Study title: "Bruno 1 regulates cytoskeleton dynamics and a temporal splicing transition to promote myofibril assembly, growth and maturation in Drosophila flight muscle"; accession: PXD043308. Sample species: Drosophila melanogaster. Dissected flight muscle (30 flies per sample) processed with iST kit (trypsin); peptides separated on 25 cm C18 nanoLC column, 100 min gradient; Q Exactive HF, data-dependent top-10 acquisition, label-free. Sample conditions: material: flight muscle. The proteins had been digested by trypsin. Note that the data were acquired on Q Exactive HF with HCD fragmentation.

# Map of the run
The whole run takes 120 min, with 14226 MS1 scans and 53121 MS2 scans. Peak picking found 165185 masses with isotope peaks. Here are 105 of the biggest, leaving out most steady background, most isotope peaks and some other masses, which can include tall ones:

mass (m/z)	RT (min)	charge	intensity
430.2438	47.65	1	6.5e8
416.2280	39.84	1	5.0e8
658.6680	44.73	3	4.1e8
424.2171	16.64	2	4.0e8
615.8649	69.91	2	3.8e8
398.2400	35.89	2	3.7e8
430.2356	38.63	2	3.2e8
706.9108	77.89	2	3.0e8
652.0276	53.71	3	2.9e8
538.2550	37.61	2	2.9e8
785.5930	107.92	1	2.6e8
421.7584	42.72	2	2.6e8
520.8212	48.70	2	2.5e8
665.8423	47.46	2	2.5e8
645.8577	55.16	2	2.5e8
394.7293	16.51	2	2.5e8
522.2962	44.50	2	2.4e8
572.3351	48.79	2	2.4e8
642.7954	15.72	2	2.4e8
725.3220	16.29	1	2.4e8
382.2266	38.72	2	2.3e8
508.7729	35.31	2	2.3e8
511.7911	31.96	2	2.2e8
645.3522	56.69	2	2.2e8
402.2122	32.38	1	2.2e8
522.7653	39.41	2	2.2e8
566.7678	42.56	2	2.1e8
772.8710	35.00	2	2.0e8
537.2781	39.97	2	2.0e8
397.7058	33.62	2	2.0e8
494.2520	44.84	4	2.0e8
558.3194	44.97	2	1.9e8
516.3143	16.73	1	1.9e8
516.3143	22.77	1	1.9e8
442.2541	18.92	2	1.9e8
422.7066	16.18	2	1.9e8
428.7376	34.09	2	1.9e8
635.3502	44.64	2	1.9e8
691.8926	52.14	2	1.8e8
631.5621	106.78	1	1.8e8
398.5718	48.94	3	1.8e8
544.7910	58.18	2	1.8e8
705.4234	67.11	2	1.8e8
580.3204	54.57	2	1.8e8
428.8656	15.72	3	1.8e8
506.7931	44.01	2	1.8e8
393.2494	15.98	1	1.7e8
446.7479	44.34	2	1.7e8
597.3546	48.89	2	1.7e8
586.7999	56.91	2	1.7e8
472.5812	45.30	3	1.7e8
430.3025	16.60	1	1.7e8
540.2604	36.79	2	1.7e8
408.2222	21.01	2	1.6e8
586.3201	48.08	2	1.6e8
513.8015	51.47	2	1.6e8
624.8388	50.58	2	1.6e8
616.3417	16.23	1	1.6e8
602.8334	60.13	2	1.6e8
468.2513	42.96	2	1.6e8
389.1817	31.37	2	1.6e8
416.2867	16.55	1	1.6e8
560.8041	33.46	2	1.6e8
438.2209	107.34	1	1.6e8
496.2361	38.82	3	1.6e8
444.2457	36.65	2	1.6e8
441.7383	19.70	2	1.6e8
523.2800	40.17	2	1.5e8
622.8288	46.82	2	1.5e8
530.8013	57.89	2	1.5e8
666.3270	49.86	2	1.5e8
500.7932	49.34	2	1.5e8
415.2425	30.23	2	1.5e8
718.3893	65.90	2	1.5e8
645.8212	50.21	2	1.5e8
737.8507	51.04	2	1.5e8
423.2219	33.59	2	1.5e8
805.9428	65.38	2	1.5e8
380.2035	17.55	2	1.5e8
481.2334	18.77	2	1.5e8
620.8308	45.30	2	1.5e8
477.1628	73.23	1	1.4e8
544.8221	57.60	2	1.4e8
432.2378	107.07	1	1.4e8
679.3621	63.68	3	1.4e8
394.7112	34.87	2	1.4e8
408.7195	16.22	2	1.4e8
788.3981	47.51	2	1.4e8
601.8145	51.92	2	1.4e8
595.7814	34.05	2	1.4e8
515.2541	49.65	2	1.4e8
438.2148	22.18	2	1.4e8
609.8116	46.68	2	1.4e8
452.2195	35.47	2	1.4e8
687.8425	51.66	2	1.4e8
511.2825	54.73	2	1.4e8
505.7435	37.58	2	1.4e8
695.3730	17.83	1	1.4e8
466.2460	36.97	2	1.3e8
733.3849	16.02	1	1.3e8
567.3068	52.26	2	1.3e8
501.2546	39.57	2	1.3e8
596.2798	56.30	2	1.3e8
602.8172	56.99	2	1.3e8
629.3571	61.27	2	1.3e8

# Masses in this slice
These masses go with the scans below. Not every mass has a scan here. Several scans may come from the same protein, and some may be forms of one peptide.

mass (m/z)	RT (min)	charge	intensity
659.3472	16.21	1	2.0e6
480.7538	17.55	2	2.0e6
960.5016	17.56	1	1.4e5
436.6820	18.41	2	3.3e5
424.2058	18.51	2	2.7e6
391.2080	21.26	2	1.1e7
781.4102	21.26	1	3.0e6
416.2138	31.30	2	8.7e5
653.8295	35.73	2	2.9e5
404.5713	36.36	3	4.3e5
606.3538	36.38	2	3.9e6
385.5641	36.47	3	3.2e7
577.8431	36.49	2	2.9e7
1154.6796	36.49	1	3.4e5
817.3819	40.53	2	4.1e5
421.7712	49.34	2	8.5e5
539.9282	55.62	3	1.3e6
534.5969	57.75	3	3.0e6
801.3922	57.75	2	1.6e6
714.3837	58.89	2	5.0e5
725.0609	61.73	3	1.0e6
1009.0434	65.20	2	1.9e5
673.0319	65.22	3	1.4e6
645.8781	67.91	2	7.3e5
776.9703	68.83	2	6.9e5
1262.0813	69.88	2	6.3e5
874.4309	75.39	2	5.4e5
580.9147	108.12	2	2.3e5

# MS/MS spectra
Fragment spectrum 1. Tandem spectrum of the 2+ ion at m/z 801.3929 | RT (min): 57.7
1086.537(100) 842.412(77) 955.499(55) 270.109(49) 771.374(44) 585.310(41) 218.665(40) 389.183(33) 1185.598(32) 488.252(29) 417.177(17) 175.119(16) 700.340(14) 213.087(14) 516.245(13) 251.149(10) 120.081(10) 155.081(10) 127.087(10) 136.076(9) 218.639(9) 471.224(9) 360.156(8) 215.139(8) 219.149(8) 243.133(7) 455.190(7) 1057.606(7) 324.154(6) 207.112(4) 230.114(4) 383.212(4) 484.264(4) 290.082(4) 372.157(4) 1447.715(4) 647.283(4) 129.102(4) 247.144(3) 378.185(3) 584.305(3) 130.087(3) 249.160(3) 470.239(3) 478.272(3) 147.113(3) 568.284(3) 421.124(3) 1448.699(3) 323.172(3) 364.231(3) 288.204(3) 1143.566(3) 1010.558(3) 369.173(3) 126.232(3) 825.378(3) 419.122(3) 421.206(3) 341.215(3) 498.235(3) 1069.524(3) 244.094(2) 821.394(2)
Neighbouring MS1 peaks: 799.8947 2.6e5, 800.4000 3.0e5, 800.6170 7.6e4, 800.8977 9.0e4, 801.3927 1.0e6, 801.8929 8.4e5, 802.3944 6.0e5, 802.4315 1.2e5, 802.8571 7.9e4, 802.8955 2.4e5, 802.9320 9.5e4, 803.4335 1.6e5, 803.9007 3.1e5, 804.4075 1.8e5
Candidates, best first:
- GPDFVMLAADTTHAR: 0.99
Protein: Proteasome subunit beta (Prosbeta4, Q9VJJ0)
Matched peaks: y1 at 175.119, y3 at 383.212, y4 at 484.264, y5 at 585.310, y6 at 700.340, y7 at 771.374, y8 at 842.412, y9 at 955.499, y10 at 1086.537, y11 at 1185.598, b2 at 155.081, b3 at 270.109, b4 at 417.177, b5 at 516.245, b6 at 647.283, y5-NH3 at 568.284, y8-NH3 at 825.378, y11-H2O++ at 584.305, b5-H2O at 498.235, a2 at 127.087, a4 at 389.183, a5 at 488.252, internal PD at 213.087, internal FV-CO at 219.149, internal FV at 247.144, internal PDF at 360.156, internal FVM at 378.185, internal DTTH at 455.190, immonium F at 120.081

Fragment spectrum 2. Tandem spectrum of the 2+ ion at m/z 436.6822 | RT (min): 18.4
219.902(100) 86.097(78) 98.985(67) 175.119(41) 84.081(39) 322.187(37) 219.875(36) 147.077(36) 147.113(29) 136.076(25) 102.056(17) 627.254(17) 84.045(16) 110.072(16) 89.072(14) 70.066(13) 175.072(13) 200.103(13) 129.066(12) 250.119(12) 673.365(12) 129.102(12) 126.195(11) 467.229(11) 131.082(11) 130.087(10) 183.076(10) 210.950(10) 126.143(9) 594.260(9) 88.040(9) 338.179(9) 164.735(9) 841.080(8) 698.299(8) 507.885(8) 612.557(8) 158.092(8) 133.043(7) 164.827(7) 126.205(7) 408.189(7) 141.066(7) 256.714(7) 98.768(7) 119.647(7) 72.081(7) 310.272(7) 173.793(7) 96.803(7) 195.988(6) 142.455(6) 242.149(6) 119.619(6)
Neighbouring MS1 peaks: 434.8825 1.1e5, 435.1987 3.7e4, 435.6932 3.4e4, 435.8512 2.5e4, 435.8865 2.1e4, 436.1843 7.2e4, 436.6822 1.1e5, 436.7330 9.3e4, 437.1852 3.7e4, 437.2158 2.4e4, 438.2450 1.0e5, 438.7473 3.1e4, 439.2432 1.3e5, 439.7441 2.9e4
Candidates, best first:
- SSAC[+57.0215]EYR: 0.99
Protein: Mitochondrial potassium channel ATP-binding subunit (Dmel\CG1824, Q9VYL5)
Matched peaks: y1 at 175.119, y2 at 338.179, y3 at 467.229, y4 at 627.254, y5 at 698.299, b2 at 175.072, y1-NH3 at 158.092, a2 at 147.077, immonium E-H2O at 84.045, immonium E at 102.056, immonium C(cam) at 133.043, immonium Y at 136.076

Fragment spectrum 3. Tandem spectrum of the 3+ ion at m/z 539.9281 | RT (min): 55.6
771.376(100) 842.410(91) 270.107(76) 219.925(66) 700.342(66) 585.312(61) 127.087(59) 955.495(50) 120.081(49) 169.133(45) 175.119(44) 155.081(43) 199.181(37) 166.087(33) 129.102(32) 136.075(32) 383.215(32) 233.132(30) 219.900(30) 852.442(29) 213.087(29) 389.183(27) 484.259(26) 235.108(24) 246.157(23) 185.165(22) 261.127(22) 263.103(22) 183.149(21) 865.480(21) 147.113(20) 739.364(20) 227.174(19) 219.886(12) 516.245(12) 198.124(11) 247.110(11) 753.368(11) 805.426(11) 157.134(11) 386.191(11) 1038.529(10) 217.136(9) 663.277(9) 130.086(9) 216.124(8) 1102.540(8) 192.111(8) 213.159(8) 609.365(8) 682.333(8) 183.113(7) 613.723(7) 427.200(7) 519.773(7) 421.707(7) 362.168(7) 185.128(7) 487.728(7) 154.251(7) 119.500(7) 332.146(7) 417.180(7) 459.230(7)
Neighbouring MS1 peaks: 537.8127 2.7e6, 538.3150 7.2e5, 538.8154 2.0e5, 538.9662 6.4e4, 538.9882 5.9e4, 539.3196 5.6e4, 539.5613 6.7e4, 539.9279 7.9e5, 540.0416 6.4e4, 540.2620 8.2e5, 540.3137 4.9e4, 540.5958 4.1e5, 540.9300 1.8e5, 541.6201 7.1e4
Against scan 1, the neutral mass is about 15.99 Da heavier. Recurring here: scan 1's y1, y3, y4, y5, y6, y7, y8 and y9. Moved by the same mass: scan 1's b6 to 663.277, y10 to 1102.540.
Candidates, best first:
- GPDFVM[+15.9949]LAADTTHAR: 0.99
Protein: Proteasome subunit beta (Prosbeta4, Q9VJJ0)
Matched peaks: y1 at 175.119, y2 at 246.157, y3 at 383.215, y3++ at 192.111, y4 at 484.259, y5 at 585.312, y6 at 700.342, y7 at 771.376, y7++ at 386.191, y8 at 842.410, y8++ at 421.707, y9 at 955.495, y10 at 1102.540, b2 at 155.081, b3 at 270.107, b4 at 417.180, b5 at 516.245, b6 at 663.277, y6-H2O at 682.333, y7-H2O at 753.368, y10-CH4SO at 1038.529, a2 at 127.087, a4 at 389.183, internal LA-CO at 157.134, internal LA at 185.128, internal PD at 213.087, internal M[+15.9949]L-CO at 233.132, internal DF-CO at 235.108, internal VM[+15.9949] at 247.110, internal M[+15.9949]L at 261.127, internal DF at 263.103, internal DFV at 362.168, immonium F at 120.081

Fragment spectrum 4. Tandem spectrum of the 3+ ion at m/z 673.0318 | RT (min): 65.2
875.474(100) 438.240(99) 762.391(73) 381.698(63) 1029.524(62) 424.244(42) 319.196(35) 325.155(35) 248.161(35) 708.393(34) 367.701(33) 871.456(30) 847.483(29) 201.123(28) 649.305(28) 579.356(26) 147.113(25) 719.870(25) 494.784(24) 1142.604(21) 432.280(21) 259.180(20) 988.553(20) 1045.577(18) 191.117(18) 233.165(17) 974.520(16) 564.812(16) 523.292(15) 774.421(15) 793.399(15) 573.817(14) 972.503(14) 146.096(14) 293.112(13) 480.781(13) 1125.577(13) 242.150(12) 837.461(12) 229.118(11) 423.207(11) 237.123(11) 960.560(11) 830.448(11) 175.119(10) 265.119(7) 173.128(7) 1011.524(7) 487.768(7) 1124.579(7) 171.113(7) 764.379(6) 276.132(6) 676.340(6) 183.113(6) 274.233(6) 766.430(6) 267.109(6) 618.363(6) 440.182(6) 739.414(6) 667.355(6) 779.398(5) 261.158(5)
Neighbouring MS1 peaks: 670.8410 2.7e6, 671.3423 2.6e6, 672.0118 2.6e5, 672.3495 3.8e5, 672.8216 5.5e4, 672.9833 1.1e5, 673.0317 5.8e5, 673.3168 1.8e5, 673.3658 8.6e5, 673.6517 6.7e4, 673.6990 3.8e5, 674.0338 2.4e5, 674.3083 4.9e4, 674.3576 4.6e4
Candidates, best first:
- HERPELLLGTYEFLATK: 0.99
Protein: Secretory 24CD, isoform C (Sec24CD, M9PC99)
Matched peaks: y1 at 147.113, y2 at 248.161, y3 at 319.196, y4 at 432.280, y5 at 579.356, y6 at 708.393, y7 at 871.456, y8 at 972.503, y9 at 1029.524, y10 at 1142.604, b2 at 267.109, b3 at 423.207, b5 at 649.305, b5++ at 325.155, b6 at 762.391, b6++ at 381.698, b7 at 875.474, b7++ at 438.240, b8 at 988.553, b8++ at 494.784, b9 at 1045.577, b9++ at 523.292, b10++ at 573.817, b12++ at 719.870, b13++ at 793.399, y9-H2O at 1011.524, y10-NH3 at 1125.577, b10-H2O++ at 564.812, a7 at 847.483, a8 at 960.560, prec-NH3+++ at 667.355, internal LG at 171.113, internal FL-CO at 233.165, internal TY-CO at 237.123, internal FL at 261.158, internal TY at 265.119, internal YE at 293.112, internal YEF at 440.182

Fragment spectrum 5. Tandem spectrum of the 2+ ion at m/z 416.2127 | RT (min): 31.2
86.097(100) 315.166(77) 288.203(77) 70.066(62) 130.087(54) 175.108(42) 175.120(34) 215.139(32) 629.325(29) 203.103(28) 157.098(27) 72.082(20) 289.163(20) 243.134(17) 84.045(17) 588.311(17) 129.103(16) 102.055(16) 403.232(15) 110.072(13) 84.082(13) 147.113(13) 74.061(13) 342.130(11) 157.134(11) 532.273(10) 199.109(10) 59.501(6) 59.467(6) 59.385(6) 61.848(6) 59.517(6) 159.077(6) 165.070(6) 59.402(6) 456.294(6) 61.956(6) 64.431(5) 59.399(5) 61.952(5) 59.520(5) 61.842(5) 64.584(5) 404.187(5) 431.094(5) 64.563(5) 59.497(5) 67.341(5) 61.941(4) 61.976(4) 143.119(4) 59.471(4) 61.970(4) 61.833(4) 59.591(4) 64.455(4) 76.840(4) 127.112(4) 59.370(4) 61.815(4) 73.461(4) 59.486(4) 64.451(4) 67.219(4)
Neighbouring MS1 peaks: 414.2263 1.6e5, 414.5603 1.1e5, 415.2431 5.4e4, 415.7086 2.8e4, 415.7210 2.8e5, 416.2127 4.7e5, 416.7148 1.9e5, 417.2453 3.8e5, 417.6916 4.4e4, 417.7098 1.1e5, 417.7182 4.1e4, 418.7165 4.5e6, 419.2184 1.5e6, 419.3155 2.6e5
Candidates, best first:
- TTPEDLR: 0.99
Protein: LD32469p (SC35, Q9V3T8)
Matched peaks: y1 at 175.120, y2 at 288.203, y3 at 403.232, y4 at 532.273, y5 at 629.325, y5++ at 315.166, b2 at 203.103, a1 at 74.061, a2 at 175.108, internal TP at 199.109, internal PED at 342.130, immonium P at 70.066, immonium E-H2O at 84.045, immonium L/I at 86.097, immonium E at 102.055

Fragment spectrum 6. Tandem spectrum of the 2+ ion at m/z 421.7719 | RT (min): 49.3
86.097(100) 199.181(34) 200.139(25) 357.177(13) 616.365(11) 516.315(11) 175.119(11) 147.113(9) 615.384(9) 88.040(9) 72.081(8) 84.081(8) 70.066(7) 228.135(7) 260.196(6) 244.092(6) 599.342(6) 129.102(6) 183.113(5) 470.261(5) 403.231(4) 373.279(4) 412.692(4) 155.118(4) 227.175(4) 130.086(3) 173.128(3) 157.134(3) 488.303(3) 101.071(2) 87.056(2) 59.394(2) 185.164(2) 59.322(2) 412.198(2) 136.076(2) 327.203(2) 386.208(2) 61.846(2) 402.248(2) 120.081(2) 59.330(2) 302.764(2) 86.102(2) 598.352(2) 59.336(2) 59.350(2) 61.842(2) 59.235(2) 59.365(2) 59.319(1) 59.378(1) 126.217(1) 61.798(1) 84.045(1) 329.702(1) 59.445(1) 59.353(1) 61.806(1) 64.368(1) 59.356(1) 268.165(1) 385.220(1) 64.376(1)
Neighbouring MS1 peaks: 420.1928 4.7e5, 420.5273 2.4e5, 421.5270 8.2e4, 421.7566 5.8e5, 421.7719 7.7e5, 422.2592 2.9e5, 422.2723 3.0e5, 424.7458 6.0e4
Candidates, best first:
- LIQDIIK: 0.98
Protein: Secretory 24CD, isoform C (Sec24CD, M9PC99)
Matched peaks: y1 at 147.113, y2 at 260.196, y3 at 373.279, y4 at 488.303, y5 at 616.365, b2 at 227.175, b4 at 470.261, y1-H2O at 129.102, y1-NH3 at 130.086, y5-H2O at 598.352, y5-NH3 at 599.342, a2 at 199.181, internal QD at 244.092, internal IQD at 357.177, immonium Q-NH3 at 84.045, immonium K-NH3 at 84.081, immonium L/I at 86.097, immonium D at 88.040, immonium Q at 101.071
Probable co-eluting peptide: NLVILDR/2 at m/z 421.76, with y1 at 175.119, b2 at 228.135, b3 at 327.203, y3 at 403.231, y4 at 516.315, y5 at 615.384

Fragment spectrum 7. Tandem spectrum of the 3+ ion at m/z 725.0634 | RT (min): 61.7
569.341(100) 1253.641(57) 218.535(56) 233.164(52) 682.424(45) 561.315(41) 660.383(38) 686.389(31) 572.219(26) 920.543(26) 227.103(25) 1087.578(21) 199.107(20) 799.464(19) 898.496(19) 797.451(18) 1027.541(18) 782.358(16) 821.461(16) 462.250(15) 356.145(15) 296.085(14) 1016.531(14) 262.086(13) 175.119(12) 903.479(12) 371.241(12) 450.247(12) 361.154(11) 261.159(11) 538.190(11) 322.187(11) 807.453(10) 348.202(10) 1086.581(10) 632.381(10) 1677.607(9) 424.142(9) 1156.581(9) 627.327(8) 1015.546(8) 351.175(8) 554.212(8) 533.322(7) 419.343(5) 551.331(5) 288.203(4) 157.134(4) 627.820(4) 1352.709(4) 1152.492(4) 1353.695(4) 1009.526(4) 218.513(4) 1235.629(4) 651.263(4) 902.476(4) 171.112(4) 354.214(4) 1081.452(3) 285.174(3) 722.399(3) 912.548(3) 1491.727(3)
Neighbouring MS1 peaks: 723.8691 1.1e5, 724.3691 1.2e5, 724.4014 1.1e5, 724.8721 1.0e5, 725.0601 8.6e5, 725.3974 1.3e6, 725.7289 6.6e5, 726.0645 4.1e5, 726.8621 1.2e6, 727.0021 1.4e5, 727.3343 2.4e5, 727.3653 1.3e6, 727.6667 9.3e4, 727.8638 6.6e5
Candidates, best first:
- FIPIHNVVPEETDLPTPVR: 0.99
Protein: Secretory 24CD, isoform C (Sec24CD, M9PC99)
Matched peaks: y1 at 175.119, y3 at 371.241, y5 at 569.341, y5++ at 285.174, y6 at 682.424, y7 at 797.451, y8 at 898.496, y9 at 1027.541, y10 at 1156.581, y11 at 1253.641, y11++ at 627.327, y12 at 1352.709, b2 at 261.159, b6 at 722.399, b7 at 821.461, b8 at 920.543, b13 at 1491.727, y3-NH3 at 354.214, y5-H2O at 551.331, y9-H2O at 1009.526, y11-H2O at 1235.629, a2 at 233.164, internal PT-CO at 171.112, internal PT at 199.107, internal PE at 227.103, internal PIH at 348.202, internal HNV at 351.175, internal PEE at 356.145, internal HNVV at 450.247, internal PIHN at 462.250, internal PIHNV at 561.315, internal PEETD at 572.219, internal PIHNVV at 660.383

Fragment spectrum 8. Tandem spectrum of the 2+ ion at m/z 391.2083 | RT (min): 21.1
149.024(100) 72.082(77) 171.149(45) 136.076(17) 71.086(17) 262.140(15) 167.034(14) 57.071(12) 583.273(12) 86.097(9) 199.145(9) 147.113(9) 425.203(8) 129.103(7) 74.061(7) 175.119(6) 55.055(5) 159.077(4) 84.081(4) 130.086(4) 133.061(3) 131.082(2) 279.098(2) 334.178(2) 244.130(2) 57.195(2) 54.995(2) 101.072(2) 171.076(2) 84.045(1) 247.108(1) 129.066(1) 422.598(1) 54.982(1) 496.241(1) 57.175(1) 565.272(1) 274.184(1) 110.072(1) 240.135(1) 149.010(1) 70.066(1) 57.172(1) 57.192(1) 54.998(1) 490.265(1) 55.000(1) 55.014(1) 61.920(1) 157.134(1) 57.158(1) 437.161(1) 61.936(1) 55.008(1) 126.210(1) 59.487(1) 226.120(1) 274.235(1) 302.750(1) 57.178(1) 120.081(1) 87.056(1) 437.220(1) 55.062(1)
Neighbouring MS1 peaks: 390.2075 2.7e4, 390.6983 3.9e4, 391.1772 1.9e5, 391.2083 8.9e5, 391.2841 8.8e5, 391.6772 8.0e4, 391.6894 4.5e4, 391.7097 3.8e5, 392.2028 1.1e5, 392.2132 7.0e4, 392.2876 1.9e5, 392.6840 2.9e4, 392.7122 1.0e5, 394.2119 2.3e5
Candidates, best first:
- VVSAYDK: 0.99
Protein: Acyl carrier protein (A0A1B2AKC6)
Matched peaks: y1 at 147.113, y2 at 262.140, y3 at 425.203, y4 at 496.241, y5 at 583.273, b2 at 199.145, y1-H2O at 129.103, y1-NH3 at 130.086, y2-H2O at 244.130, a2 at 171.149, internal SA-CO at 131.082, internal SA at 159.077, internal YD at 279.098, immonium V at 72.082, immonium K-NH3 at 84.081, immonium Y at 136.076

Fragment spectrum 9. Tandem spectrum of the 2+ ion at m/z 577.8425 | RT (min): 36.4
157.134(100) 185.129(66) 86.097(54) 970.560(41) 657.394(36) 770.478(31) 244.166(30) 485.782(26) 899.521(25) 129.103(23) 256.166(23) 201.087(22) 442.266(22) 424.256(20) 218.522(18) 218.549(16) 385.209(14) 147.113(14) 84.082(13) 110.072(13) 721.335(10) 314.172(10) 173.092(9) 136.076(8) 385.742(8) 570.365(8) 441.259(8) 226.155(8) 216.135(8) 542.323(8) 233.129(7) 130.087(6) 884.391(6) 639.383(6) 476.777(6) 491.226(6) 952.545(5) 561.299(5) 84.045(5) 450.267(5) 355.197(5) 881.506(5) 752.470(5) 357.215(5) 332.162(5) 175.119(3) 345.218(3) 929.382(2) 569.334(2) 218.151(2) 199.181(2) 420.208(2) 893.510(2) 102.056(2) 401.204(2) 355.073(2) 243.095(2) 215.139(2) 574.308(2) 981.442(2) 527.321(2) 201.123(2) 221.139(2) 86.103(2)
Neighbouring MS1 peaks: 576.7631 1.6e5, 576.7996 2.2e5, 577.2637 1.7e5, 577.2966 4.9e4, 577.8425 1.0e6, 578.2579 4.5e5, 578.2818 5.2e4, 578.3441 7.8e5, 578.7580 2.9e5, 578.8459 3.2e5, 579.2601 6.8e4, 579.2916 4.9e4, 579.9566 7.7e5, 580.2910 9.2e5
Candidates, best first:
- ALAELSKPTPK: 0.99
Protein: ATP synthase F(0) complex subunit e, mitochondrial (ATPsynE, O77134)
Matched peaks: y1 at 147.113, y2 at 244.166, y4 at 442.266, y5 at 570.365, y6 at 657.394, y7 at 770.478, y7++ at 385.742, y8 at 899.521, y8++ at 450.267, y9 at 970.560, y9++ at 485.782, y10++ at 542.323, b2 at 185.129, b3 at 256.166, b4 at 385.209, b7++ at 357.215, y1-H2O at 129.103, y1-NH3 at 130.087, y2-H2O at 226.155, y4-H2O at 424.256, y6-H2O at 639.383, y7-H2O at 752.470, y8-H2O at 881.506, y8-H2O++ at 441.259, y9-H2O at 952.545, y9-H2O++ at 476.777, b9-H2O at 893.510, a2 at 157.134, prec-NH3++ at 569.334, internal AE-CO at 173.092, internal AE at 201.087, internal LS at 201.123, internal SK at 216.135, internal LAE at 314.172, internal AELS at 401.204, immonium E-H2O at 84.045, immonium K-NH3 at 84.082, immonium L/I at 86.097, immonium E at 102.056
Probable co-eluting peptide: SSPYC[+57.0215]TDVAR/2 at m/z 578.26, with y1 at 175.119, y5 at 561.299, y6 at 721.335, y7 at 884.391, y8 at 981.442

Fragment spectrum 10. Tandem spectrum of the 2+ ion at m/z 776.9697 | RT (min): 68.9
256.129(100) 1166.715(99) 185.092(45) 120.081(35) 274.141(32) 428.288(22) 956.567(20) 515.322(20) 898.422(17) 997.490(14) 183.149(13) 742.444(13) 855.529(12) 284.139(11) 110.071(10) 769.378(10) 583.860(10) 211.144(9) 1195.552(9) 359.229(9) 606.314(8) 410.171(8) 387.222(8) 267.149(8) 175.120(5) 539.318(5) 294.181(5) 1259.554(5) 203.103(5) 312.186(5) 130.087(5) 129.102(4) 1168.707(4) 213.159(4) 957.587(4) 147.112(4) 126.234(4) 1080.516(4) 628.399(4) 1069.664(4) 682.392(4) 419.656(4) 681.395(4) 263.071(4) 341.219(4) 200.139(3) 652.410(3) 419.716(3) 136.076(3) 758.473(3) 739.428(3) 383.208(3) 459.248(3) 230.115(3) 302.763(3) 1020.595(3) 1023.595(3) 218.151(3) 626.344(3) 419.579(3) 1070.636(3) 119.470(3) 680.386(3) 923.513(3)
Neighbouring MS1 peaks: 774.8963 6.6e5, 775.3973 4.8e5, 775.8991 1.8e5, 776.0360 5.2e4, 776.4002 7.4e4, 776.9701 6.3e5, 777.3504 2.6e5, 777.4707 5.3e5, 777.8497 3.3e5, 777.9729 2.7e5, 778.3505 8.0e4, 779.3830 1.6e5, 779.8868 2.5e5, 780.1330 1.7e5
Candidates, best first:
- TTALPLTLNISPLAK: 0.99
Protein: Secretory 24CD, isoform C (Sec24CD, M9PC99)
Matched peaks: y1 at 147.112, y2 at 218.151, y4 at 428.288, y5 at 515.322, y6 at 628.399, y7 at 742.444, y8 at 855.529, y9 at 956.567, y10 at 1069.664, y11 at 1166.715, y11++ at 583.860, b2 at 203.103, b3 at 274.141, b4 at 387.222, y1-H2O at 129.102, y1-NH3 at 130.087, y2-H2O at 200.139, b2-H2O at 185.092, b3-H2O at 256.129, b7-H2O at 680.386, b10-H2O at 1020.595, a4 at 359.229, internal LP-CO at 183.149, internal LP at 211.144, internal LNI at 341.219, internal PLTLN at 539.318
Probable co-eluting peptide: FFDM[+15.9949]VEYFFHR/2 at m/z 777.35, with y1 at 175.120, b3 at 410.171, y3 at 459.248, y4 at 606.314, y5 at 769.378, y6 at 898.422, y7 at 997.490, y9 at 1259.554

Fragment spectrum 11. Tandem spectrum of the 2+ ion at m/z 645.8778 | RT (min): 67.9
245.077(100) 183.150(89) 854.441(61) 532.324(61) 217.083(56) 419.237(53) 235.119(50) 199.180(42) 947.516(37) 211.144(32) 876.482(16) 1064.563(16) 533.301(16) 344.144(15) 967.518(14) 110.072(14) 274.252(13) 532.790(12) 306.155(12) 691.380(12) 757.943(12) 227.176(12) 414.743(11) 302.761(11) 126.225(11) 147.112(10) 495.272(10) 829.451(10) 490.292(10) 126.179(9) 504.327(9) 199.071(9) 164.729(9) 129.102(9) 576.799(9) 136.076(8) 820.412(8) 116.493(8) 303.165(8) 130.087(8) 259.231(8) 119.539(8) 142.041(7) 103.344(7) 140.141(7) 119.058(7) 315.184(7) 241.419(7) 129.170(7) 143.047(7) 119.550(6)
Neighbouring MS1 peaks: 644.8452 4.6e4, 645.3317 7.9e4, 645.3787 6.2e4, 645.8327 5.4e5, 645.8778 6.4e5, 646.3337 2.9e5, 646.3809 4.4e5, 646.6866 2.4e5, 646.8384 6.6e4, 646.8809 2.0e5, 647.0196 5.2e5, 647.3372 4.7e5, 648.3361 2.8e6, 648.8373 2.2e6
Candidates, best first:
- LLPLYASC[+57.0215]LLK: 0.99
Protein: Secretory 24CD, isoform C (Sec24CD, M9PC99)
Matched peaks: y1 at 147.112, y6 at 691.380, y7 at 854.441, y8 at 967.518, y9 at 1064.563, y9++ at 532.790, b2 at 227.176, y1-H2O at 129.102, y1-NH3 at 130.087, a2 at 199.180, immonium Y at 136.076

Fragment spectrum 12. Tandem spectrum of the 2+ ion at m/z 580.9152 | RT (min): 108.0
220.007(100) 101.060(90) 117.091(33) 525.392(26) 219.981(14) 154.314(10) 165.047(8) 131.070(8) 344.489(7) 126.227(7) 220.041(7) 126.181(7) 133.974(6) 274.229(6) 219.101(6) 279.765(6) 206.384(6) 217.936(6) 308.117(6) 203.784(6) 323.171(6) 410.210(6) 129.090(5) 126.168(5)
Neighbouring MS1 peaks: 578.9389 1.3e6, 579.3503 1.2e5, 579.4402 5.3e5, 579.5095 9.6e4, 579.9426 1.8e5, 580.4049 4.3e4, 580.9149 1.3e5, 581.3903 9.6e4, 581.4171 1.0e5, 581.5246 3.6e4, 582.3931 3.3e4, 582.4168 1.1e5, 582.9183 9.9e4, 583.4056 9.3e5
Candidates, best first: no reliable match

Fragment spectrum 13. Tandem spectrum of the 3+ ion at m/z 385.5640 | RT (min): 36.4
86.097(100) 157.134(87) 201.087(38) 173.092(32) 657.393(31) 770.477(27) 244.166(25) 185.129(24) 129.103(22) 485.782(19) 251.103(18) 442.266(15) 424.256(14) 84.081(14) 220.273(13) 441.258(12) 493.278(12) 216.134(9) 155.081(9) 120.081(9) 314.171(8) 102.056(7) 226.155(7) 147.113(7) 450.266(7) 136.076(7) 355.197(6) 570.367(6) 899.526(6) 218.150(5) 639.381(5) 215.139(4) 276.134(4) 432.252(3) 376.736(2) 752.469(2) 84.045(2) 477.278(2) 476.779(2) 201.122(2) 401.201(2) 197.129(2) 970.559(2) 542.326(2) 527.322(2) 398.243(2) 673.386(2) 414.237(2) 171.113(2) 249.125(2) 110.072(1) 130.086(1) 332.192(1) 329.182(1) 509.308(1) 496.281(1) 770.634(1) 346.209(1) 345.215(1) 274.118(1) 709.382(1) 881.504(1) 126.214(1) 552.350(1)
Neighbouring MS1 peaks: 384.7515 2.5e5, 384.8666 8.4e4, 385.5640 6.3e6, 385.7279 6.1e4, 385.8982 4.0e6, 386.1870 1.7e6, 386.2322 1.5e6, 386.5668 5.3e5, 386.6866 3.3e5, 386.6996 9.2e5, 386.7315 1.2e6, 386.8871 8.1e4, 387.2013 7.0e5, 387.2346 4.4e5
Same neutral mass as scan 9, in a different charge state and at about the same time. Shared peaks include that scan's y5, y6, y7, y8, y8++, y9, y9++ and y10++.
Candidates, best first:
- ALAELSKPTPK: 0.99
Protein: ATP synthase F(0) complex subunit e, mitochondrial (ATPsynE, O77134)
Matched peaks: y1 at 147.113, y2 at 244.166, y3 at 345.215, y4 at 442.266, y5 at 570.367, y6 at 657.393, y7 at 770.477, y8 at 899.526, y8++ at 450.266, y9 at 970.559, y9++ at 485.782, y10++ at 542.326, b2 at 185.129, y1-H2O at 129.103, y1-NH3 at 130.086, y2-H2O at 226.155, y4-H2O at 424.256, y5-H2O at 552.350, y6-H2O at 639.381, y7-H2O at 752.469, y7-H2O++ at 376.736, y8-H2O at 881.504, y8-H2O++ at 441.258, y9-H2O++ at 476.779, b10-NH3++ at 496.281, a2 at 157.134, internal AE-CO at 173.092, internal AE at 201.087, internal LS at 201.122, internal SK at 216.134, internal LAE at 314.171, internal AELS at 401.201, internal SKPT at 414.237, immonium E-H2O at 84.045, immonium K-NH3 at 84.081, immonium L/I at 86.097, immonium E at 102.056, y9-H2O++ isotope at 477.278

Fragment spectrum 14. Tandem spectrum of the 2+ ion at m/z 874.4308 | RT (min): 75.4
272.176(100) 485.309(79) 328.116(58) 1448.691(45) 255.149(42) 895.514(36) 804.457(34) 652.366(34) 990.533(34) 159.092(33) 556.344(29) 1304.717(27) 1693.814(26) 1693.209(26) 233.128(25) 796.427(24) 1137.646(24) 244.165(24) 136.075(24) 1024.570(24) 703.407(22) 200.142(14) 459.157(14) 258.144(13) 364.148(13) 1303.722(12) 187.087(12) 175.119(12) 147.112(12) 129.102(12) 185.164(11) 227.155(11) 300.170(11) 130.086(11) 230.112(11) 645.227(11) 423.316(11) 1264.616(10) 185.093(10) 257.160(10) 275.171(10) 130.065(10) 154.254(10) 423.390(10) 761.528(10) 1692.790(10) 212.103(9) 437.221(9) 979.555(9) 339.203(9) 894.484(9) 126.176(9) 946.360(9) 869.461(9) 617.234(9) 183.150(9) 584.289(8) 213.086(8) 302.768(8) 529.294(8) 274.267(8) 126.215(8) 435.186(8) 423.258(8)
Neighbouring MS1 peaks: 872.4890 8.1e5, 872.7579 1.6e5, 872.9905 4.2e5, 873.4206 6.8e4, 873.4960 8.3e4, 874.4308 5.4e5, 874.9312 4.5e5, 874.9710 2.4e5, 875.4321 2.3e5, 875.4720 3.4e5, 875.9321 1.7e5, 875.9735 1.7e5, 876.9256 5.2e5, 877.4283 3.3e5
Candidates, best first:
- WIPDDMWTFAPIQK: 0.99
Protein: RE54691p (Dmel\CG3803, Q9W1F5)
Matched peaks: y1 at 147.112, y2 at 275.171, y4 at 485.309, y5 at 556.344, y6 at 703.407, y7 at 804.457, y8 at 990.533, y12 at 1448.691, b2 at 300.170, y1-H2O at 129.102, y1-NH3 at 130.086, y2-H2O at 257.160, y2-NH3 at 258.144, a2 at 272.176, internal PDD at 328.116, internal PIQ at 339.203, internal PDDM at 459.157, internal PDDMW at 645.227, immonium W at 159.092

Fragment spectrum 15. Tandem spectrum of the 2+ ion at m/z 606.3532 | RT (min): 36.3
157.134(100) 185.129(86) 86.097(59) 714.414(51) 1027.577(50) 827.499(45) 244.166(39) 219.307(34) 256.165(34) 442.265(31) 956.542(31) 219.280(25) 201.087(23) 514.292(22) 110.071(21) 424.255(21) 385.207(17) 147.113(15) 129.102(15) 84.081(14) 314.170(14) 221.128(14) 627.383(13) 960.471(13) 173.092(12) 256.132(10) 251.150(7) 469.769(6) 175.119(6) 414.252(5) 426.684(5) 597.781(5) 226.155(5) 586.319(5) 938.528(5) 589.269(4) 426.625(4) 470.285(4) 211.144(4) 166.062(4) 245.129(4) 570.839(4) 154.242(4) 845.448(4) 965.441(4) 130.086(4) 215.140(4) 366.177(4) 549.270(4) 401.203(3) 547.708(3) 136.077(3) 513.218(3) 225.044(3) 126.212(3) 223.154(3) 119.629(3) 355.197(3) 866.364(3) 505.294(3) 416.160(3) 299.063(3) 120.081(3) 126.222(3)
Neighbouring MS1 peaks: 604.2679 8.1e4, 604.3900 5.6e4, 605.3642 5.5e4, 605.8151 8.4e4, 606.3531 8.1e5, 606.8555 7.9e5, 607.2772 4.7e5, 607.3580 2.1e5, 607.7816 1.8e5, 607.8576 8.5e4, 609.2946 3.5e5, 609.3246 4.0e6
Compared with scan 9, the neutral mass is about 57.02 Da heavier. Recurring here: scan 9's b2, b3, b4, y1, y2 and y4. Moved by the same mass, divided by the ion's charge: that scan's y5 to 627.383, y6 to 714.414, y7 to 827.499, y7++ to 414.252, y8 to 956.542.
Candidates, best first:
- ALAELSK[+57.0215]PTPK: 0.90
Protein: ATP synthase F(0) complex subunit e, mitochondrial (ATPsynE, O77134)
Matched peaks: y1 at 147.113, y2 at 244.166, y4 at 442.265, y5 at 627.383, y6 at 714.414, y7 at 827.499, y7++ at 414.252, y8 at 956.542, y9 at 1027.577, y9++ at 514.292, y10++ at 570.839, b2 at 185.129, b3 at 256.165, b4 at 385.207, y1-H2O at 129.102, y1-NH3 at 130.086, y2-H2O at 226.155, y4-H2O at 424.255, y8-H2O at 938.528, y8-H2O++ at 469.769, a2 at 157.134, internal AE-CO at 173.092, internal AE at 201.087, internal LAE at 314.170, internal AELS at 401.203, immonium K-NH3 at 84.081, immonium L/I at 86.097

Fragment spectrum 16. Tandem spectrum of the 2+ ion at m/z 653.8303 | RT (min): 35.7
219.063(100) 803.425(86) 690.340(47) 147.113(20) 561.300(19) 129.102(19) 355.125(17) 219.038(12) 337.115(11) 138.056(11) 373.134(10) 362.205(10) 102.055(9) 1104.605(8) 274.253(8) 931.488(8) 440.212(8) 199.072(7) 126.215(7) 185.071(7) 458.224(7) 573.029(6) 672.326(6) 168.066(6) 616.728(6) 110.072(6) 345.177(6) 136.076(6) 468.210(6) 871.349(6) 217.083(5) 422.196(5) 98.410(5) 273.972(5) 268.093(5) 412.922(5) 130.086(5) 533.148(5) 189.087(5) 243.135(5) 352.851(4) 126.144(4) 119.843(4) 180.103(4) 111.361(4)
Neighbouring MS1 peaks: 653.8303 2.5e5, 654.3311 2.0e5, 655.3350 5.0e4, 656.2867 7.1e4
Candidates, best first:
- ESSSIIEAQNTK: 0.99
Protein: Restin homolog (CLIP-190, Q9VJE5)
Matched peaks: y1 at 147.113, y3 at 362.205, y5 at 561.300, y6 at 690.340, y7 at 803.425, b2 at 217.083, y1-H2O at 129.102, y1-NH3 at 130.086, y3-NH3 at 345.177, y6-H2O at 672.326, b2-H2O at 199.072, b4-H2O at 373.134, a1 at 102.055, a2 at 189.087, internal IE at 243.135

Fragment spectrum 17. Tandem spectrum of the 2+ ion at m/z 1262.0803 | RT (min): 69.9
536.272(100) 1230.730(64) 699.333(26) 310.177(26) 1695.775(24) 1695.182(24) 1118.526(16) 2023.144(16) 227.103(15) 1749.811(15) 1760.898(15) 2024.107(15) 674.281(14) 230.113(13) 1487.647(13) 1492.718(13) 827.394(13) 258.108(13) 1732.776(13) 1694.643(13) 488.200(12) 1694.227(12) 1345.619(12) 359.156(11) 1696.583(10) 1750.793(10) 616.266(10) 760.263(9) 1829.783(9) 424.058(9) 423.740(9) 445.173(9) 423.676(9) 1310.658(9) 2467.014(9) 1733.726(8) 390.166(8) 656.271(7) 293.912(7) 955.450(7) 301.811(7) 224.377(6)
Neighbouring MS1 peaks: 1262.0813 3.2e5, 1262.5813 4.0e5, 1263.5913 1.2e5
Candidates, best first:
- TQEEWVQEFNLYQQYPEYK as its M+1 isotope: 0.99
Protein: RE54691p (Dmel\CG3803, Q9W1F5)
Matched peaks: y2 at 310.177, y4 at 536.272, y5 at 699.333, y6 at 827.394, y7 at 955.450, y8 at 1118.526, y11 at 1492.718, y13 at 1749.811, b2 at 230.113, b3 at 359.156, b4 at 488.200, b5 at 674.281, b13 at 1695.775, y13-NH3 at 1732.776, b5-H2O at 656.271, internal PE at 227.103, internal QE at 258.108, internal YPE at 390.166, internal EEW at 445.173

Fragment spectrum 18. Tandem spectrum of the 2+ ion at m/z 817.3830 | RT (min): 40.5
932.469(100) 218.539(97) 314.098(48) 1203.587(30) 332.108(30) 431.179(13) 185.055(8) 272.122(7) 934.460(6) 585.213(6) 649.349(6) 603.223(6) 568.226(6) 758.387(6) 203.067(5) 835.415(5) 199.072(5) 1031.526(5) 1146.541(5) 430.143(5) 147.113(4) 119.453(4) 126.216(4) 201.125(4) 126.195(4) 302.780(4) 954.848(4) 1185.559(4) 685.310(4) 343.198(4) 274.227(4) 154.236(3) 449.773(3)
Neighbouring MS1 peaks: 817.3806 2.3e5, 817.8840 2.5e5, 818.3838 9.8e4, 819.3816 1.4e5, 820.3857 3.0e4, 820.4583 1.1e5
Candidates, best first:
- DSEVGDVPADNSTVTK: 0.99
Protein: Isoform B of Microtubule-associated protein Jupiter (Jupiter, Q9I7K0-3)
Matched peaks: y1 at 147.113, y6 at 649.349, y8 at 835.415, y9 at 932.469, y10 at 1031.526, y11 at 1146.541, y12 at 1203.587, b2 at 203.067, b3 at 332.108, b4 at 431.179, b6 at 603.223, y12-H2O at 1185.559, b2-H2O at 185.055, b3-H2O at 314.098, b6-H2O at 585.213, internal TV at 201.125, internal VGD at 272.122

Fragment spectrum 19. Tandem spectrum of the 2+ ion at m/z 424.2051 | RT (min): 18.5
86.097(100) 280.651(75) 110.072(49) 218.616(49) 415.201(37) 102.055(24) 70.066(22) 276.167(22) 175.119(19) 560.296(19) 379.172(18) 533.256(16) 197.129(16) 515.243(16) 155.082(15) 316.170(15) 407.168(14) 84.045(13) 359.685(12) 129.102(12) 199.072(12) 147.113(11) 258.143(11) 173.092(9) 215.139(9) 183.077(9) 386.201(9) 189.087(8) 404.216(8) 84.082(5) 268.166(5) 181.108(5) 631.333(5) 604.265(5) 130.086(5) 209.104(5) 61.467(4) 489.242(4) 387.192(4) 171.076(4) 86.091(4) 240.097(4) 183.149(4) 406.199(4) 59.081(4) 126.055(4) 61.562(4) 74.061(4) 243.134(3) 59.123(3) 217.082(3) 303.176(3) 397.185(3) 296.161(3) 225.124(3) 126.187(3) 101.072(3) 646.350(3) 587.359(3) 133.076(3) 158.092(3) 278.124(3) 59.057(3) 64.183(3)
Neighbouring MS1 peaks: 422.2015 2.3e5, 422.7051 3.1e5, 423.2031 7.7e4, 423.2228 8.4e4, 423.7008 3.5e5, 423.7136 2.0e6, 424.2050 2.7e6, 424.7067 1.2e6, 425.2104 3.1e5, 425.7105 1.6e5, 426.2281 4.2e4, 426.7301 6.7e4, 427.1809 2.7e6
Candidates, best first:
- ESAHFTR: 0.75
- other: 0.25
Protein: Proteasome subunit beta (Prosbeta4, Q9VJJ0), if the peptide is right
Matched peaks: y1 at 175.119, y2 at 276.167, y4 at 560.296, y4++ at 280.651, y5 at 631.333, y5++ at 316.170, y6++ at 359.685, b2 at 217.082, y1-NH3 at 158.092, b2-H2O at 199.072, b4-H2O at 407.168, a1 at 102.055, a2 at 189.087, prec-H2O++ at 415.201, internal AH-CO at 181.108, internal AH at 209.104, immonium T at 74.061, immonium E-H2O at 84.045, immonium H at 110.072

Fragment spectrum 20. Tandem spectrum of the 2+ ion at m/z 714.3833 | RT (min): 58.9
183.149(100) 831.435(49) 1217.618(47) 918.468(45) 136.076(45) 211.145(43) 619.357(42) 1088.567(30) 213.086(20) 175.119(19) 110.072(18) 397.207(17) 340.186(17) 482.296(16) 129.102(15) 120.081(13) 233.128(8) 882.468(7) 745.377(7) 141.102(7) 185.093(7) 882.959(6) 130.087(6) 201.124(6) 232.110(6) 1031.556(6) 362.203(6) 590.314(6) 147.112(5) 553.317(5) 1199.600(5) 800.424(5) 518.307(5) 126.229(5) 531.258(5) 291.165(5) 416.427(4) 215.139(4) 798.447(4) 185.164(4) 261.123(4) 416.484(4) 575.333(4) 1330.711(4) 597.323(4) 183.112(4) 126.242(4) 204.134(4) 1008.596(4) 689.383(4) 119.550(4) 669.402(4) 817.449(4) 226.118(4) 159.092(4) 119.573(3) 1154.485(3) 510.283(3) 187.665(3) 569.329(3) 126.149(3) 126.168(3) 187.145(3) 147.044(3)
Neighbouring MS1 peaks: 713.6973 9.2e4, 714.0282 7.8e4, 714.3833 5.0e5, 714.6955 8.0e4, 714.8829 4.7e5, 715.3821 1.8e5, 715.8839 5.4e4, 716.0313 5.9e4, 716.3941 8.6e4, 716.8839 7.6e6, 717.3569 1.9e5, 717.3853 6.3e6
Candidates, best first:
- PIEGLSPDTPFVR: 0.90
Matched peaks: y1 at 175.119, y4 at 518.307, y5 at 619.357, y7 at 831.435, y8 at 918.468, y9 at 1031.556, y10 at 1088.567, y11 at 1217.618, y12 at 1330.711, b2 at 211.145, b3 at 340.186, b4 at 397.207, b6 at 597.323, y11-H2O at 1199.600, a2 at 183.149, a6 at 569.329, internal LS-H2O at 183.112, internal SP at 185.093, internal LS at 201.124, internal PD at 213.086, immonium F at 120.081
Probable co-eluting peptide: YPDPLIHANDSVQVDIASGK/3 at m/z 713.70, with y1 at 147.112, y2 at 204.134, b2 at 261.123, y3 at 291.165, y4 at 362.203, y6 at 590.314, y7 at 689.383

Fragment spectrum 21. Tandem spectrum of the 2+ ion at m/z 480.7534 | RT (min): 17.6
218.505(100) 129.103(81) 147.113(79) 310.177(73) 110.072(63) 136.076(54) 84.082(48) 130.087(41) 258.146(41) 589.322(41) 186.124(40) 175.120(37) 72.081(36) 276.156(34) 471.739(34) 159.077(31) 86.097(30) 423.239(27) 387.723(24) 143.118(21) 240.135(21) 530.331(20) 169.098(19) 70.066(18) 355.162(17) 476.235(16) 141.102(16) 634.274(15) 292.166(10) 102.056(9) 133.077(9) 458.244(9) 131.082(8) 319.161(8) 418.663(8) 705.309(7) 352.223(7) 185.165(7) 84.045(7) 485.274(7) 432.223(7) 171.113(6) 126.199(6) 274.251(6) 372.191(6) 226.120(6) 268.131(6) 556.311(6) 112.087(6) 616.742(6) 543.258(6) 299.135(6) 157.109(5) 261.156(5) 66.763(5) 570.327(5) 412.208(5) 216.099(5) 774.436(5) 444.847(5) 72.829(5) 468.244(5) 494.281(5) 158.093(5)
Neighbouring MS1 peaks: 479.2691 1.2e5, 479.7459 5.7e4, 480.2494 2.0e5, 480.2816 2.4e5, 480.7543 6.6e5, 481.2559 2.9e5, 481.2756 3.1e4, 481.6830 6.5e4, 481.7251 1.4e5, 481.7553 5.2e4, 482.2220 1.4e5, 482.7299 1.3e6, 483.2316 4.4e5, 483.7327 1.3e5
Candidates, best first:
- DAK[+57.0215]LAEEK: 0.90
Protein: ATP synthase F(0) complex subunit e, mitochondrial (ATPsynE, O77134)
Matched peaks: y1 at 147.113, y2 at 276.156, y4 at 476.235, y5 at 589.322, y6 at 774.436, y6++ at 387.723, y7++ at 423.239, b3 at 372.191, b4 at 485.274, b5 at 556.311, y1-H2O at 129.103, y1-NH3 at 130.087, y2-H2O at 258.146, b3-NH3 at 355.162, b4-NH3 at 468.244, a2 at 159.077, immonium E-H2O at 84.045, immonium K-NH3 at 84.082, immonium L/I at 86.097, immonium E at 102.056

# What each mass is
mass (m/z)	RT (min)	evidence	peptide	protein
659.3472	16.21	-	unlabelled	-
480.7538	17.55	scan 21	DAK[+57.0215]LAEEK	ATPsynE
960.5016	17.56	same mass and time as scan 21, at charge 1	DAK[+57.0215]LAEEK	ATPsynE
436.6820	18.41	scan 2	SSAC[+57.0215]EYR	Mitochondrial potassium channel ATP-binding subunit (Q9VYL5)
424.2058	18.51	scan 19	ESAHFTR (uncertain)	Prosbeta4, if the peptide is right
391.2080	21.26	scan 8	VVSAYDK	Acyl carrier protein (A0A1B2AKC6)
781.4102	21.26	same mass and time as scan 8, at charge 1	VVSAYDK	Acyl carrier protein (A0A1B2AKC6)
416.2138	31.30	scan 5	TTPEDLR	SC35
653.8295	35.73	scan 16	ESSSIIEAQNTK	CLIP-190
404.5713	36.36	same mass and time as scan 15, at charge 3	ALAELSK[+57.0215]PTPK	ATPsynE
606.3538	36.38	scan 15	ALAELSK[+57.0215]PTPK	ATPsynE
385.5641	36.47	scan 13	ALAELSKPTPK	ATPsynE
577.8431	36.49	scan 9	ALAELSKPTPK	ATPsynE
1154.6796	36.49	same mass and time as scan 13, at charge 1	ALAELSKPTPK	ATPsynE
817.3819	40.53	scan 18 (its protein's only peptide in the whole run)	DSEVGDVPADNSTVTK	Jupiter (rests on one peptide)
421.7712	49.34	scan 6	LIQDIIK	Sec24CD
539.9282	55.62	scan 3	GPDFVM[+15.9949]LAADTTHAR	Prosbeta4
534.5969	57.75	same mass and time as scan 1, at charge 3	GPDFVMLAADTTHAR	Prosbeta4
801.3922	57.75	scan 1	GPDFVMLAADTTHAR	Prosbeta4
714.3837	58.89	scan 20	PIEGLSPDTPFVR	-
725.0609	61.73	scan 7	FIPIHNVVPEETDLPTPVR	Sec24CD
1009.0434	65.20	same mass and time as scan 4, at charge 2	HERPELLLGTYEFLATK	Sec24CD
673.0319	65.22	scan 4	HERPELLLGTYEFLATK	Sec24CD
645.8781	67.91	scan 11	LLPLYASC[+57.0215]LLK	Sec24CD
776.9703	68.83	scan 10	TTALPLTLNISPLAK	Sec24CD
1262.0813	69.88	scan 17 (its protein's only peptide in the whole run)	TQEEWVQEFNLYQQYPEYK as its M+1 isotope	RE54691p (Q9W1F5) (rests on one peptide)
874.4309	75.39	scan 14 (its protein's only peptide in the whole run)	WIPDDMWTFAPIQK	RE54691p (Q9W1F5) (rests on one peptide)
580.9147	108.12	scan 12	unlabelled	-

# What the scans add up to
- Scans 4, 6, 7, 10 and 11: 5 peptides of Secretory 24CD, isoform C (Sec24CD, M9PC99). These scans cover residues 490-504, 574-590, 835-841, 1003-1013 and 1051-1069 of its 1231 residues.
- Scans 9, 13, 15 and 21: 2 peptides of ATP synthase F(0) complex subunit e, mitochondrial (ATPsynE, O77134). These scans cover residues 53-60 and 70-80 of its 81 residues.
- Scans 14 and 17: 2 peptides of RE54691p (Dmel\CG3803, Q9W1F5). These scans cover residues 91-109 and 280-293 of its 393 residues.